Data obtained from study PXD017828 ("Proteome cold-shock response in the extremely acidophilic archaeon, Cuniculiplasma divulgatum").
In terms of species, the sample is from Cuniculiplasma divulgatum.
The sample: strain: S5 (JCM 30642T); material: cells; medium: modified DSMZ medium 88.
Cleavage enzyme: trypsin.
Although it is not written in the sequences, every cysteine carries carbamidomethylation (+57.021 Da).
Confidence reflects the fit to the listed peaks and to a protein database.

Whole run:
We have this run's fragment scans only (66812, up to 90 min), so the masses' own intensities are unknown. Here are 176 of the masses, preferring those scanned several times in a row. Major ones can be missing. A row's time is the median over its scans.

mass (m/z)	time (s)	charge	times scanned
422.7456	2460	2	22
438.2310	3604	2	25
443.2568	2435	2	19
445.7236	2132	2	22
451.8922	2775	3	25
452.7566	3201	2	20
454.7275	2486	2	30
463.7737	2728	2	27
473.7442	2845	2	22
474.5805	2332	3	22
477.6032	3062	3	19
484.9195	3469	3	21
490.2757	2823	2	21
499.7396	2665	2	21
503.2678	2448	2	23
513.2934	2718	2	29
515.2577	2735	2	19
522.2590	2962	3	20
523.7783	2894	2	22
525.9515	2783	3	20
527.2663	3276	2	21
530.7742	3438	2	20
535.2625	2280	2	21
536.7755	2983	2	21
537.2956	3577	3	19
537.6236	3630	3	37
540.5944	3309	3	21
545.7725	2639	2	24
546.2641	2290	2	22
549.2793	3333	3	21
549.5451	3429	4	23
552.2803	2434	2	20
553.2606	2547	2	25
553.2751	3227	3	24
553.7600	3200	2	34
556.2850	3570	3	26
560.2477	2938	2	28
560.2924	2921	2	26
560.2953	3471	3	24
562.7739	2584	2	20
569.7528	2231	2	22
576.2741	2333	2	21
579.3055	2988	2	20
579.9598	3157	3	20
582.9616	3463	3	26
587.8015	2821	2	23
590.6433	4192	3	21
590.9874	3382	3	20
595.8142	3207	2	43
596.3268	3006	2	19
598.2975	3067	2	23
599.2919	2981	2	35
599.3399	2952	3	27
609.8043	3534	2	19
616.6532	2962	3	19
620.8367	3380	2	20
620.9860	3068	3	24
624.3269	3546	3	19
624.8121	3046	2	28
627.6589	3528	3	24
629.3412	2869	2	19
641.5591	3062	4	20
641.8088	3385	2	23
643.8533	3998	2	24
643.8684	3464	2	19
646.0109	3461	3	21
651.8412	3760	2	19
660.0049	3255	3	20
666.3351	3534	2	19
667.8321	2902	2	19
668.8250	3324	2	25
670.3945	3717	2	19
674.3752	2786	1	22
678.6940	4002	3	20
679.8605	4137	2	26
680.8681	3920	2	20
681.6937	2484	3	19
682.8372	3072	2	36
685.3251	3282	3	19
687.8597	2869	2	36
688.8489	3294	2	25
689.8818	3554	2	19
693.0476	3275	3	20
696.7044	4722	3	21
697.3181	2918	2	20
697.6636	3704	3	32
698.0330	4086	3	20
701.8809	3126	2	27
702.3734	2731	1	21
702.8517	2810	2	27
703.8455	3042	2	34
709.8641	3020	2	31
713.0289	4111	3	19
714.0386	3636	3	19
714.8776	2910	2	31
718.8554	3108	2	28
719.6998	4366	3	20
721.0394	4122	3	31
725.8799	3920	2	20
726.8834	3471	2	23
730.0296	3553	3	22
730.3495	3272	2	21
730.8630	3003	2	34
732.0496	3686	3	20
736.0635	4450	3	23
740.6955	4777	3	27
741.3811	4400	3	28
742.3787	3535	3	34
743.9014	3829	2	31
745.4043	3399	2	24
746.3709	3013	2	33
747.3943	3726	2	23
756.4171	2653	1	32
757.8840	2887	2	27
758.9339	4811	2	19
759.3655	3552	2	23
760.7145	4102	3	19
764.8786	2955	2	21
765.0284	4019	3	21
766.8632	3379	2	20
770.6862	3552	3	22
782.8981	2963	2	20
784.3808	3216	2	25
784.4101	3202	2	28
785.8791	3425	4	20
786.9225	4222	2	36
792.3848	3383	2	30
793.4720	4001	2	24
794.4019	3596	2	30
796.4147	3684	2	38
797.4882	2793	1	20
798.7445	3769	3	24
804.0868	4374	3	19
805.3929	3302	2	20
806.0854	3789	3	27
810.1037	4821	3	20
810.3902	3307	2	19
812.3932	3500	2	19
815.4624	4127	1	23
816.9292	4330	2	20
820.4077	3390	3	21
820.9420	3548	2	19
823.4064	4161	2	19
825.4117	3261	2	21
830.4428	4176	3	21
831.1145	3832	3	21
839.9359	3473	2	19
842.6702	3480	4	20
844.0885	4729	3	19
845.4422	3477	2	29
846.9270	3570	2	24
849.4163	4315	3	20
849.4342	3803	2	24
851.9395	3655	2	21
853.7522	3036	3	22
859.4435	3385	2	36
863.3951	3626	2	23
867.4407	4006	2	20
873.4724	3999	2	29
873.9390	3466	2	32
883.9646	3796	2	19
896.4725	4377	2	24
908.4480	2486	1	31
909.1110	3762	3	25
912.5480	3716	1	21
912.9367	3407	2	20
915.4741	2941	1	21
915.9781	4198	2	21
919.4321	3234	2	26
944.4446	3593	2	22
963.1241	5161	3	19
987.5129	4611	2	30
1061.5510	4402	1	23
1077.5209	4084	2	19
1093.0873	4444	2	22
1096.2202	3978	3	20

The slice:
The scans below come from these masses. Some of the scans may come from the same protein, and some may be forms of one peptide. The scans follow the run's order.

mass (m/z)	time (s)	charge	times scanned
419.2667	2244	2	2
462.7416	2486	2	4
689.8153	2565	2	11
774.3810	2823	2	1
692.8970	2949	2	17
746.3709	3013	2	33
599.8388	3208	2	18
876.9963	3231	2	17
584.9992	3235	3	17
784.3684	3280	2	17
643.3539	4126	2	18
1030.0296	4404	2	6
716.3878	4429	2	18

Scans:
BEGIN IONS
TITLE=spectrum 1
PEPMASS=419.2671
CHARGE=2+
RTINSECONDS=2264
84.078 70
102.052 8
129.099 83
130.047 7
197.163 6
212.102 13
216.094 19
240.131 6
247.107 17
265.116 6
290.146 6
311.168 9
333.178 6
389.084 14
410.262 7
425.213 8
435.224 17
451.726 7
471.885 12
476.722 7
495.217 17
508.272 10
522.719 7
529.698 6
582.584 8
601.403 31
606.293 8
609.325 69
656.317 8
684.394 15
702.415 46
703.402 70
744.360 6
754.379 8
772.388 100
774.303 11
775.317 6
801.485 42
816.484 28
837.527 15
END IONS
Top candidate: VHTIIVR
Assignment confidence: 60%
Next best: none of these (confidence 40%)
Source protein: Predicted dehydrogenase (CSP5_0163, A0A1N5SC53), if the peptide is right
Fragment annotation:
| m/z | ion |
|---|---|
| 410.26 | parent-H2O++ |
| 601.40 | y5+ |
| 837.53 | parent+ |

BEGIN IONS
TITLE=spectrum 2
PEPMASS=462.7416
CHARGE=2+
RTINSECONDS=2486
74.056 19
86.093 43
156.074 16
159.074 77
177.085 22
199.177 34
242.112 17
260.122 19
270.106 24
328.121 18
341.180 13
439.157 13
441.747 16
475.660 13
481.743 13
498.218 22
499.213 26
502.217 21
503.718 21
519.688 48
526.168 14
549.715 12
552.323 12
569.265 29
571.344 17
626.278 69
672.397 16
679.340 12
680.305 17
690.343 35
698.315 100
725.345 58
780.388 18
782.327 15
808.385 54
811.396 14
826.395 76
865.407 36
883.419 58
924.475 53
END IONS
Top candidate: IIELQGDH
Assignment confidence: 99%
Next best: none found
Source protein: Protein translation factor SUI1 homolog (CPM_1562, A0A1N5W0X5)
Fragment annotation:
| m/z | ion |
|---|---|
| 86.09 | immonium L/I |
| 156.07 | y1+ |
| 199.18 | a2+ |
| 328.12 | y3+ |
| 439.16 | y4-NH3+ |
| 569.27 | y5+ |
| 680.31 | y6-H2O+ |
| 698.32 | y6+ |
| 811.40 | y7+ |
| 924.48 | parent+ |

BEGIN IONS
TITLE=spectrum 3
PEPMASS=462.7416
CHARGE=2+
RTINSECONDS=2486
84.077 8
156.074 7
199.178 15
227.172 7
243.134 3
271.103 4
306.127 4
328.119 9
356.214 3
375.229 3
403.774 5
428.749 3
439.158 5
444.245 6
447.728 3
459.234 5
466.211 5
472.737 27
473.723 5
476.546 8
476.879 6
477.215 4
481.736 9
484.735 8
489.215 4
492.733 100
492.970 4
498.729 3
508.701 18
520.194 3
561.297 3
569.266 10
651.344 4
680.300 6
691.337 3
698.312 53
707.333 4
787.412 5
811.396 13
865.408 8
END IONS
The same precursor as scan 2 and at about the same time. The peaks in common include that scan's y1+, y3+, y5+, y6+ and y7+.
Top candidate: IIELQGDH
Assignment confidence: 99%
Next best: none found
Source protein: Protein translation factor SUI1 homolog (CPM_1562, A0A1N5W0X5)
Fragment annotation:
| m/z | ion |
|---|---|
| 156.07 | y1+ |
| 199.18 | a2+ |
| 227.17 | b2+ |
| 271.10 | y2+ |
| 328.12 | y3+ |
| 356.21 | b3+ |
| 439.16 | y4-NH3+ |
| 569.27 | y5+ |
| 680.30 | y6-H2O+ |
| 698.31 | y6+ |
| 811.40 | y7+ |

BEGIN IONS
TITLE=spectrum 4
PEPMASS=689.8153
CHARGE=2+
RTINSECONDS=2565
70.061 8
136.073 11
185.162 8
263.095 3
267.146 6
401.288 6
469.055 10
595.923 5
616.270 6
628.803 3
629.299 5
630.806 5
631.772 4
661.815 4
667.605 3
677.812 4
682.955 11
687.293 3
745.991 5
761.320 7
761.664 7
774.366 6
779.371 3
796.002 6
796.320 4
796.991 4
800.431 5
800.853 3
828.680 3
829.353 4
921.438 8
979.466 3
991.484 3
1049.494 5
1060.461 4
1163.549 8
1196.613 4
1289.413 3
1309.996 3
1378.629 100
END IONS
Top candidate: SQNQFNNQGWR
Assignment confidence: 90%
Next best: none found
Source protein: Predicted dehydrogenase (CSP5_0163, A0A1N5SC53)
Fragment annotation:
| m/z | ion |
|---|---|
| 774.37 | y6+ |
| 921.44 | y7+ |
| 1049.49 | y8+ |
| 1163.55 | y9+ |
| 1378.63 | parent+ |

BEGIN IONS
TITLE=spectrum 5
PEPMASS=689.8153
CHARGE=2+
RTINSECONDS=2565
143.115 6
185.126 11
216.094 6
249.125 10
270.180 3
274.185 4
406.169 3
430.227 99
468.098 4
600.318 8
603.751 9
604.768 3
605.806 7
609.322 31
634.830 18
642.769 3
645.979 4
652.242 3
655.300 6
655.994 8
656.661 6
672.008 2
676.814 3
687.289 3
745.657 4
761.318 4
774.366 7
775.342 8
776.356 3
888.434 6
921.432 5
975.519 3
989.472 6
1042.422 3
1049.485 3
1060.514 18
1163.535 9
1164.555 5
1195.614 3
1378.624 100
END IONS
The same precursor as scan 4 and at about the same time. Shared peaks include scan 4's y6+, y7+, y8+ and y9+.
Top candidate: SQNQFNNQGWR
Assignment confidence: 90%
Next best: none found
Source protein: Predicted dehydrogenase (CSP5_0163, A0A1N5SC53)
Fragment annotation:
| m/z | ion |
|---|---|
| 774.37 | y6+ |
| 921.43 | y7+ |
| 1049.49 | y8+ |
| 1163.54 | y9+ |
| 1378.62 | parent+ |

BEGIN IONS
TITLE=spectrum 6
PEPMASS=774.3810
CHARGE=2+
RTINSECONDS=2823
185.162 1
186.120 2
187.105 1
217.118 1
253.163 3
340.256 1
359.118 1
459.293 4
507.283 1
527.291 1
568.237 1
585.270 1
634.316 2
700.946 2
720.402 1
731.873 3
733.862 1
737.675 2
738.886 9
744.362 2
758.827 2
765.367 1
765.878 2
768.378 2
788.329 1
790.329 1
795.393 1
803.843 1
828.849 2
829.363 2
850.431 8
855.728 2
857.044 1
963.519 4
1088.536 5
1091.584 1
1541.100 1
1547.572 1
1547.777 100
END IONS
Top candidate: MSKARFEIGDHEK
Assignment confidence: 60%
Next best: none of these (confidence 40%)
Source protein: Uncharacterized protein (CPM_1204, A0A1R4A7U9), if the peptide is right
Fragment annotation:
| m/z | ion |
|---|---|
| 568.24 | y5-NH3+ |
| 585.27 | y5+ |
| 765.37 | parent-H2O++ |
| 765.88 | parent-NH3++ |
| 850.43 | b7+ |
| 963.52 | b8+ |

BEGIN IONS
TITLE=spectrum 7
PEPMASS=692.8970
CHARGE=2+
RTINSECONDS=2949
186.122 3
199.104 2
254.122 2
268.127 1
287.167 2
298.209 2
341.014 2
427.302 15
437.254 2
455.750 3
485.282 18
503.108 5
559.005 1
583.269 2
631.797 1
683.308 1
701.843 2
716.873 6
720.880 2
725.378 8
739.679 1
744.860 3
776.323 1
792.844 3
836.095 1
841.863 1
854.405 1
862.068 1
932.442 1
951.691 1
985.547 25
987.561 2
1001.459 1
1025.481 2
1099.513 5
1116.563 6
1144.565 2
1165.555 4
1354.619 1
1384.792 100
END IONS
Top candidate: VIDVPNFLPSRK
Assignment confidence: 55%
Next best: none of these (confidence 45%)
Source protein: Uncharacterized protein (CPM_1204, A0A1R4A7U9), if the peptide is right
Fragment annotation:
| m/z | ion |
|---|---|
| 1384.79 | parent+ |

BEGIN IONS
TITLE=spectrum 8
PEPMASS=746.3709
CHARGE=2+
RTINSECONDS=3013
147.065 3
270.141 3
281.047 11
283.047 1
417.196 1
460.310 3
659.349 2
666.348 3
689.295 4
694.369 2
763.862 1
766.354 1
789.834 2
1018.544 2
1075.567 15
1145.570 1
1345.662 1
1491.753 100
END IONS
Top candidate: SSIEGEDNTVSLIK
Assignment confidence: 90%
Next best: none found
Source protein: Predicted dehydrogenase (CSP5_0163, A0A1N5SC53)
Fragment annotation:
| m/z | ion |
|---|---|
| 270.14 | b3-H2O+ |
| 417.20 | b4+ |
| 460.31 | y4+ |
| 659.35 | y12++ |
| 1018.54 | y9+ |
| 1075.57 | y10+ |
| 1345.66 | b13+ |
| 1491.75 | parent+ |

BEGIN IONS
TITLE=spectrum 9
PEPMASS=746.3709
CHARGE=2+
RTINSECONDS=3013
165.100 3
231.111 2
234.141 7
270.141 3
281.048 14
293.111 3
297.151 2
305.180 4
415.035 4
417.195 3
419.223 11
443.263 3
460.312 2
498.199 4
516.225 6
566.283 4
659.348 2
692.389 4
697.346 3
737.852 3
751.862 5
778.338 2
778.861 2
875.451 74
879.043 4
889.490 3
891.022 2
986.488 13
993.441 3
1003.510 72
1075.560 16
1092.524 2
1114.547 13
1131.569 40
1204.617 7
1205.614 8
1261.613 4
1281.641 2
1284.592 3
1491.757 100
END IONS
Same precursor as scan 8 and at about the same time. Recurring here: that scan's b4+, y4+, y10+ and y12++.
Top candidate: SSIEGEDNTVSLIK
Assignment confidence: 90%
Next best: none found
Source protein: Predicted dehydrogenase (CSP5_0163, A0A1N5SC53)
Fragment annotation:
| m/z | ion |
|---|---|
| 270.14 | b3-H2O+ |
| 417.20 | b4+ |
| 460.31 | y4+ |
| 659.35 | y12++ |
| 889.49 | y8+ |
| 1075.56 | y10+ |
| 1204.62 | y11+ |
| 1205.61 | y11+ isotope |
| 1491.76 | parent+ |

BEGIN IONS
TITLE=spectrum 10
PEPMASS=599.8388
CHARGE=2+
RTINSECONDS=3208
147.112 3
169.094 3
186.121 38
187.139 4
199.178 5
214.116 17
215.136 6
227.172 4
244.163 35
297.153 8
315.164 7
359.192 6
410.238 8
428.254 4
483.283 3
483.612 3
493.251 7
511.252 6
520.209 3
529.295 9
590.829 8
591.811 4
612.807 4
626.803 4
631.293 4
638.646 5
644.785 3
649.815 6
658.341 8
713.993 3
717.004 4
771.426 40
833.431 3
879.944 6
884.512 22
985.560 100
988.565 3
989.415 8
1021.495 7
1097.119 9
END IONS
Top candidate: NVTIIEGIDPK
Assignment confidence: 99%
Next best: none found
Source protein: Protein translation factor SUI1 homolog (CPM_1562, A0A1N5W0X5)
Fragment annotation:
| m/z | ion |
|---|---|
| 147.11 | y1+ |
| 186.12 | a2+ |
| 214.12 | b2+ |
| 244.16 | y2+ |
| 297.15 | b3-H2O+ |
| 315.16 | b3+ |
| 359.19 | y3+ |
| 410.24 | b4-H2O+ |
| 428.25 | b4+ |
| 529.30 | y5+ |
| 590.83 | parent-H2O++ |
| 658.34 | y6+ |
| 771.43 | y7+ |
| 884.51 | y8+ |
| 985.56 | y9+ |

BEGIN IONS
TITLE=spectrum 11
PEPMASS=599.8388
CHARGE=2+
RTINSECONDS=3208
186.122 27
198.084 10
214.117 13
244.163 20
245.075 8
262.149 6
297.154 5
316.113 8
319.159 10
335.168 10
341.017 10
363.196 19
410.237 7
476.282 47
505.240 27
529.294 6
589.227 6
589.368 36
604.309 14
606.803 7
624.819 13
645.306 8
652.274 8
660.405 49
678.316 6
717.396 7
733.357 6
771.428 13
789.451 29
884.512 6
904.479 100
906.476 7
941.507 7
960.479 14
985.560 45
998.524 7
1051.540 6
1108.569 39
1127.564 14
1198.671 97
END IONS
The same precursor as scan 10 and at about the same time. Recurring here: scan 10's b2+, y2+, y5+, y7+, y8+ and y9+.
Top candidate: NVTIIEGIDPK
Assignment confidence: 99%
Next best: none found
Source protein: Protein translation factor SUI1 homolog (CPM_1562, A0A1N5W0X5)
Fragment annotation:
| m/z | ion |
|---|---|
| 186.12 | a2+ |
| 214.12 | b2+ |
| 244.16 | y2+ |
| 297.15 | b3-H2O+ |
| 410.24 | b4-H2O+ |
| 529.29 | y5+ |
| 771.43 | y7+ |
| 884.51 | y8+ |
| 985.56 | y9+ |
| 1198.67 | parent+ |

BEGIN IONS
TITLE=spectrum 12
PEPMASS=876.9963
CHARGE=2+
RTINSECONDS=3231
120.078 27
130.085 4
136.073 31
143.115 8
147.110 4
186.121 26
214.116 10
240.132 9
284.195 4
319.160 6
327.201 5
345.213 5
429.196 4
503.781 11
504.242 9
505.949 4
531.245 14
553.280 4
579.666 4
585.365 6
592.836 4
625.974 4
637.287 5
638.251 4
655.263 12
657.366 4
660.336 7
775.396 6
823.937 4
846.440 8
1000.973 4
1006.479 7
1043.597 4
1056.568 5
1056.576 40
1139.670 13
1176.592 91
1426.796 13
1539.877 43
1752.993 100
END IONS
Top candidate: NVLIEKPIAGTLEEAR
Assignment confidence: 99%
Next best: none found
Source protein: Predicted dehydrogenase (CSP5_0163, A0A1N5SC53)
Fragment annotation:
| m/z | ion |
|---|---|
| 186.12 | a2+ |
| 214.12 | b2+ |
| 327.20 | b3+ |
| 504.24 | y4+ |
| 592.84 | y11++ |
| 657.37 | y12++ |
| 775.40 | y7+ |
| 846.44 | y8+ |
| 1056.57 | y10+ |
| 1426.80 | y13+ |
| 1539.88 | y14+ |
| 1752.99 | parent+ |

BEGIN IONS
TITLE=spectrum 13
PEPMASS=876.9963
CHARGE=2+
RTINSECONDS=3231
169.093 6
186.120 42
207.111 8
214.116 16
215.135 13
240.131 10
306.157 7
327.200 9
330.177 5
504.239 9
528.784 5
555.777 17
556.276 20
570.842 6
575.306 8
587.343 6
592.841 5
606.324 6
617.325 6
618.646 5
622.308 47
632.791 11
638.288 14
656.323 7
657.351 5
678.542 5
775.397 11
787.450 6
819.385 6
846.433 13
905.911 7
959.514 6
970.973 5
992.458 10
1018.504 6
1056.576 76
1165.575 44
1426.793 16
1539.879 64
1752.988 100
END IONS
The same precursor as scan 12 and at about the same time. Recurring here: that scan's y4+, y7+, y8+, y10+, y11++, y12++, y13+ and y14+.
Top candidate: NVLIEKPIAGTLEEAR
Assignment confidence: 99%
Next best: none found
Source protein: Predicted dehydrogenase (CSP5_0163, A0A1N5SC53)
Fragment annotation:
| m/z | ion |
|---|---|
| 186.12 | a2+ |
| 214.12 | b2+ |
| 327.20 | b3+ |
| 504.24 | y4+ |
| 528.78 | y10++ |
| 592.84 | y11++ |
| 617.33 | y5+ |
| 657.35 | y12++ |
| 775.40 | y7+ |
| 846.43 | y8+ |
| 959.51 | y9+ |
| 1056.58 | y10+ |
| 1426.79 | y13+ |
| 1539.88 | y14+ |
| 1752.99 | parent+ |

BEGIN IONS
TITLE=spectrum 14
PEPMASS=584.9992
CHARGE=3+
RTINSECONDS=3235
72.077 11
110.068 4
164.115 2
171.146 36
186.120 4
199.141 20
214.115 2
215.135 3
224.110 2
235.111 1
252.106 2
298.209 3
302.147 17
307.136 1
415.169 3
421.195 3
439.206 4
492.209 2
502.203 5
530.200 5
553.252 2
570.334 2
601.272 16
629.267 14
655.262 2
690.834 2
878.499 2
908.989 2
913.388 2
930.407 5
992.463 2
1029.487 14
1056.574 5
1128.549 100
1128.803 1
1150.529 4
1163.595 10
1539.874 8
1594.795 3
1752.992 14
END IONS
Same neutral mass as scan 12, in a different charge state and at about the same time. Recurring here: that scan's b2+, y10+ and y14+.
Top candidate: NVLIEKPIAGTLEEAR
Assignment confidence: 60%
Next best: none of these (confidence 40%)
Source protein: Predicted dehydrogenase (CSP5_0163, A0A1N5SC53), if the peptide is right
Fragment annotation:
| m/z | ion |
|---|---|
| 186.12 | a2+ |
| 214.12 | b2+ |
| 1056.57 | y10+ |
| 1539.87 | y14+ |
| 1752.99 | parent+ |

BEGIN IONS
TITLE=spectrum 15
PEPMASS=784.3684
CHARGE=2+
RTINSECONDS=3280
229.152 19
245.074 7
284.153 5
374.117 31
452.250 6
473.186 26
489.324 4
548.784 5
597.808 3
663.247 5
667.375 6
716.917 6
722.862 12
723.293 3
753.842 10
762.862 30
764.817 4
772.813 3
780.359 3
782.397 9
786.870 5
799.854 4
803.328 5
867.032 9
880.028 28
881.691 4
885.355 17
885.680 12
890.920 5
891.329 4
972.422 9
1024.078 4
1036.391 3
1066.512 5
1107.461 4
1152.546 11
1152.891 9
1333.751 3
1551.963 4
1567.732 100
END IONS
Top candidate: DEEVPYSPELAYR
Assignment confidence: 90%
Next best: none found
Source protein: Predicted dehydrogenase (CSP5_0163, A0A1N5SC53)
Fragment annotation:
| m/z | ion |
|---|---|
| 245.07 | b2+ |
| 374.12 | b3+ |
| 473.19 | b4+ |
| 597.81 | y10++ |
| 1567.73 | parent+ |

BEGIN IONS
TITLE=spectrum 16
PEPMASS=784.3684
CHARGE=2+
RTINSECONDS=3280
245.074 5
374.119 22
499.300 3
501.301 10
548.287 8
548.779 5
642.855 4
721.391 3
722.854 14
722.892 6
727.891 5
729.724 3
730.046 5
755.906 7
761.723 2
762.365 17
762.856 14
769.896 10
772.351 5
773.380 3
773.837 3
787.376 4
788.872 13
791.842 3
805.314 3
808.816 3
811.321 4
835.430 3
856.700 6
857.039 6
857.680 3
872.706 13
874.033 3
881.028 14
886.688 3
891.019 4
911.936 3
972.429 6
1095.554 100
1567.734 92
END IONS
Top candidate: DEEVPYSPELAYR
Assignment confidence: 90%
Next best: none found
Source protein: Predicted dehydrogenase (CSP5_0163, A0A1N5SC53)
Fragment annotation:
| m/z | ion |
|---|---|
| 245.07 | b2+ |
| 374.12 | b3+ |
| 548.29 | y9++ |
| 835.43 | y7+ |
| 1095.55 | y9+ |
| 1567.73 | parent+ |

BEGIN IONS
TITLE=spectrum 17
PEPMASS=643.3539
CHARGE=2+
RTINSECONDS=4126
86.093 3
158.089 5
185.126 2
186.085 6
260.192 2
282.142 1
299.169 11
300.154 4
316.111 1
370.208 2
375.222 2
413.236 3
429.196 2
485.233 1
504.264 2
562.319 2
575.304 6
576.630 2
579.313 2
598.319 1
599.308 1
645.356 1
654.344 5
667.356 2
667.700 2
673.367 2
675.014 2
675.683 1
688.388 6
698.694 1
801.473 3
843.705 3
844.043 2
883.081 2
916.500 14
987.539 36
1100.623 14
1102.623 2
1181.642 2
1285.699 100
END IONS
Top candidate: NALADILAEDIK
Assignment confidence: 99%
Next best: none found
Source protein: TPR repeats containing protein (CPM_1099, A0A1N5USP2)
Fragment annotation:
| m/z | ion |
|---|---|
| 185.13 | int(AL) |
| 186.09 | b2+ |
| 260.19 | y2+ |
| 282.14 | b3-NH3+ |
| 299.17 | b3+ |
| 300.15 | int(LAD) |
| 316.11 | int(AED) |
| 370.21 | b4+ |
| 375.22 | y3+ |
| 413.24 | int(LADI) |
| 429.20 | int(LAED) |
| 485.23 | b5+ |
| 504.26 | y4+ |
| 575.30 | y5+ |
| 598.32 | b6+ |
| 688.39 | y6+ |
| 801.47 | y7+ |
| 916.50 | y8+ |
| 987.54 | y9+ |
| 1100.62 | y10+ |
| 1285.70 | parent+ |

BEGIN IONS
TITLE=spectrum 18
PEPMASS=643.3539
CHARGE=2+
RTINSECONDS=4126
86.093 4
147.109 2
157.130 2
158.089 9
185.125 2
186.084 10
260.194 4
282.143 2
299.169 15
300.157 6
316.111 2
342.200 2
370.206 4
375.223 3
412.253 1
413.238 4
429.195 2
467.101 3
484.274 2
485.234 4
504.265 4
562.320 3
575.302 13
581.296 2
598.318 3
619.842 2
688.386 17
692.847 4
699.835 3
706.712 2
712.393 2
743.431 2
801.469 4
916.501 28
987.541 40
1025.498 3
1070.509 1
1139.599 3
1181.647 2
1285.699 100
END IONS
The same precursor as scan 17 and at about the same time. Shared peaks include that scan's y2+, y3+, y4+, y5+, y6+, y7+, y8+ and y9+.
Top candidate: NALADILAEDIK
Assignment confidence: 99%
Next best: none found
Source protein: TPR repeats containing protein (CPM_1099, A0A1N5USP2)
Fragment annotation:
| m/z | ion |
|---|---|
| 186.08 | b2+ |
| 260.19 | y2+ |
| 282.14 | b3-NH3+ |
| 299.17 | b3+ |
| 300.16 | int(LAD) |
| 316.11 | int(AED) |
| 342.20 | int(DIL) |
| 370.21 | b4+ |
| 375.22 | y3+ |
| 413.24 | int(LADI) |
| 429.20 | int(LAED) |
| 485.23 | b5+ |
| 504.27 | y4+ |
| 575.30 | y5+ |
| 581.30 | b6-NH3+ |
| 598.32 | b6+ |
| 688.39 | y6+ |
| 801.47 | y7+ |
| 916.50 | y8+ |
| 987.54 | y9+ |
| 1139.60 | b11+ |
| 1285.70 | parent+ |

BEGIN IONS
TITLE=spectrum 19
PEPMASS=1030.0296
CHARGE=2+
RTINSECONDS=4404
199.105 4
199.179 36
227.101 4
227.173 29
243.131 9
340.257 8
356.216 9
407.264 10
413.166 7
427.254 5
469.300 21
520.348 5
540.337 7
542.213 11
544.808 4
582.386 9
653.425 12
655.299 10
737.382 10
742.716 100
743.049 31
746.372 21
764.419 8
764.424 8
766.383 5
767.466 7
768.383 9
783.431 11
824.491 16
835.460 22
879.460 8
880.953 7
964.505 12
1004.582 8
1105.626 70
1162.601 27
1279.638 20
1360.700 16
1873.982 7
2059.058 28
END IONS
Top candidate: NALADILAEDIKNTEEATK
Assignment confidence: 60%
Next best: none of these (confidence 40%)
Source protein: TPR repeats containing protein (CPM_1099, A0A1N5USP2), if the peptide is right
Fragment annotation:
| m/z | ion |
|---|---|
| 764.42 | b8-H2O+ |
| 880.95 | y16++ |
| 964.51 | y18-NH3++ |
| 1873.98 | y17+ |
| 2059.06 | parent+ |

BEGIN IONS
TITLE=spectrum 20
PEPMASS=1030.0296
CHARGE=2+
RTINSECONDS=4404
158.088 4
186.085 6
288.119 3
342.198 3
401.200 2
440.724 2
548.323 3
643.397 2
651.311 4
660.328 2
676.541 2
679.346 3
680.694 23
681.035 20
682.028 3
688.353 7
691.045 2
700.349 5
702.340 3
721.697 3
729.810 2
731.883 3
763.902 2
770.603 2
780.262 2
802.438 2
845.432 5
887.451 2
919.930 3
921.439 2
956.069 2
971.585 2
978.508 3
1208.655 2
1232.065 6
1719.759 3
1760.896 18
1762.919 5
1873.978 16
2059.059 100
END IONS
Compared with scan 17, this peptide measures about 773.35 Da heavier. Shared peaks include that scan's b2+. Shifted by that mass: that scan's y9+ to 1760.90 (y16+ here), y10+ to 1873.98 (y17+ here).
Top candidate: NALADILAEDIKNTEEATK
Assignment confidence: 60%
Next best: none of these (confidence 40%)
Source protein: TPR repeats containing protein (CPM_1099, A0A1N5USP2), if the peptide is right
Fragment annotation:
| m/z | ion |
|---|---|
| 186.09 | b2+ |
| 660.33 | y6-H2O+ |
| 845.43 | y15++ |
| 1760.90 | y16+ |
| 1873.98 | y17+ |
| 2059.06 | parent+ |

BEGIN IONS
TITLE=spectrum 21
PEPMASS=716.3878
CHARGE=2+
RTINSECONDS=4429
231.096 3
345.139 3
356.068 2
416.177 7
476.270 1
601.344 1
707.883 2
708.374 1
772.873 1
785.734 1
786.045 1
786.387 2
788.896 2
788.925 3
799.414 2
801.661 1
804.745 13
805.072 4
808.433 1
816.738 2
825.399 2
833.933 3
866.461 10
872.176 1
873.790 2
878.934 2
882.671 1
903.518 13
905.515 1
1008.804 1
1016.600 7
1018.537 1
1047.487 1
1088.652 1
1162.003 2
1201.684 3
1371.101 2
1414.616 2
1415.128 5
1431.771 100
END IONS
Top candidate: TENAISNLIESLK
Assignment confidence: 90%
Next best: none found
Source protein: TPR repeats containing protein (CPM_1099, A0A1N5USP2)
Fragment annotation:
| m/z | ion |
|---|---|
| 231.10 | b2+ |
| 345.14 | b3+ |
| 416.18 | b4+ |
| 476.27 | y4+ |
| 601.34 | y11++ |
| 707.88 | parent-NH3++ |
| 825.40 | b8-H2O+ |
| 903.52 | y8+ |
| 1016.60 | y9+ |
| 1201.68 | y11+ |
| 1431.77 | parent+ |

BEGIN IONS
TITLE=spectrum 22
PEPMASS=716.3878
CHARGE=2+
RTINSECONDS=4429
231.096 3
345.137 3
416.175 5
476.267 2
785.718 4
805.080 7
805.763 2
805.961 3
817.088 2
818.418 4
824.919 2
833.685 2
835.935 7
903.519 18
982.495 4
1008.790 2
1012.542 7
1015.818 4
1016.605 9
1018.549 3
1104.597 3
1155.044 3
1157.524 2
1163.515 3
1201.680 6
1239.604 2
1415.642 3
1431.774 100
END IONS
The same precursor as scan 21 and at about the same time. Recurring here: scan 21's b2+, b3+, b4+, y4+, y8+, y9+ and y11+.
Top candidate: TENAISNLIESLK
Assignment confidence: 90%
Next best: none found
Source protein: TPR repeats containing protein (CPM_1099, A0A1N5USP2)
Fragment annotation:
| m/z | ion |
|---|---|
| 231.10 | b2+ |
| 345.14 | b3+ |
| 416.18 | b4+ |
| 476.27 | y4+ |
| 903.52 | y8+ |
| 1016.61 | y9+ |
| 1201.68 | y11+ |

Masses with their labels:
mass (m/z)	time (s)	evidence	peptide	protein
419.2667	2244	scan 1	VHTIIVR (uncertain)	Predicted dehydrogenase (A0A1N5SC53), if the peptide is right
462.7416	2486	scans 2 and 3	IIELQGDH	Protein translation factor SUI1 homolog (A0A1N5W0X5)
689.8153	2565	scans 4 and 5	SQNQFNNQGWR	Predicted dehydrogenase (A0A1N5SC53)
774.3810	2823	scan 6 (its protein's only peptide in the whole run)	MSKARFEIGDHEK (uncertain)	Uncharacterized protein (A0A1R4A7U9), if the peptide is right (rests on one peptide)
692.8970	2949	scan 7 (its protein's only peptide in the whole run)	VIDVPNFLPSRK (uncertain)	Uncharacterized protein (A0A1R4A7U9), if the peptide is right (rests on one peptide)
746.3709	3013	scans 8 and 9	SSIEGEDNTVSLIK	Predicted dehydrogenase (A0A1N5SC53)
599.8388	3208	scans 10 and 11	NVTIIEGIDPK	Protein translation factor SUI1 homolog (A0A1N5W0X5)
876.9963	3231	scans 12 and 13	NVLIEKPIAGTLEEAR	Predicted dehydrogenase (A0A1N5SC53)
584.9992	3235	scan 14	NVLIEKPIAGTLEEAR (uncertain)	Predicted dehydrogenase (A0A1N5SC53), if the peptide is right
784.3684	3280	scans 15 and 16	DEEVPYSPELAYR	Predicted dehydrogenase (A0A1N5SC53)
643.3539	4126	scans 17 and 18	NALADILAEDIK	TPR repeats containing protein (A0A1N5USP2)
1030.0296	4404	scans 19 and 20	NALADILAEDIKNTEEATK (uncertain)	TPR repeats containing protein (A0A1N5USP2), if the peptide is right
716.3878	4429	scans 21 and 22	TENAISNLIESLK	TPR repeats containing protein (A0A1N5USP2)

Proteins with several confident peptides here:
- Scans 2, 3, 10 and 11: 2 peptides of Protein translation factor SUI1 homolog (CPM_1562, A0A1N5W0X5). These scans cover residues 38-48 and 74-81 of its 100 residues.
- Scans 4, 5, 8, 9, 12, 13, 15 and 16: 4 peptides of Predicted dehydrogenase (CSP5_0163, A0A1N5SC53). These scans cover residues 85-100, 147-157, 198-211 and 292-304 of its 317 residues. Scans 1 and 14 may belong here too.
- Scans 17, 18, 21 and 22: 2 peptides of TPR repeats containing protein (CPM_1099, A0A1N5USP2). These scans cover residues 62-74 and 130-141 of its 248 residues. Scans 19 and 20 may belong here too.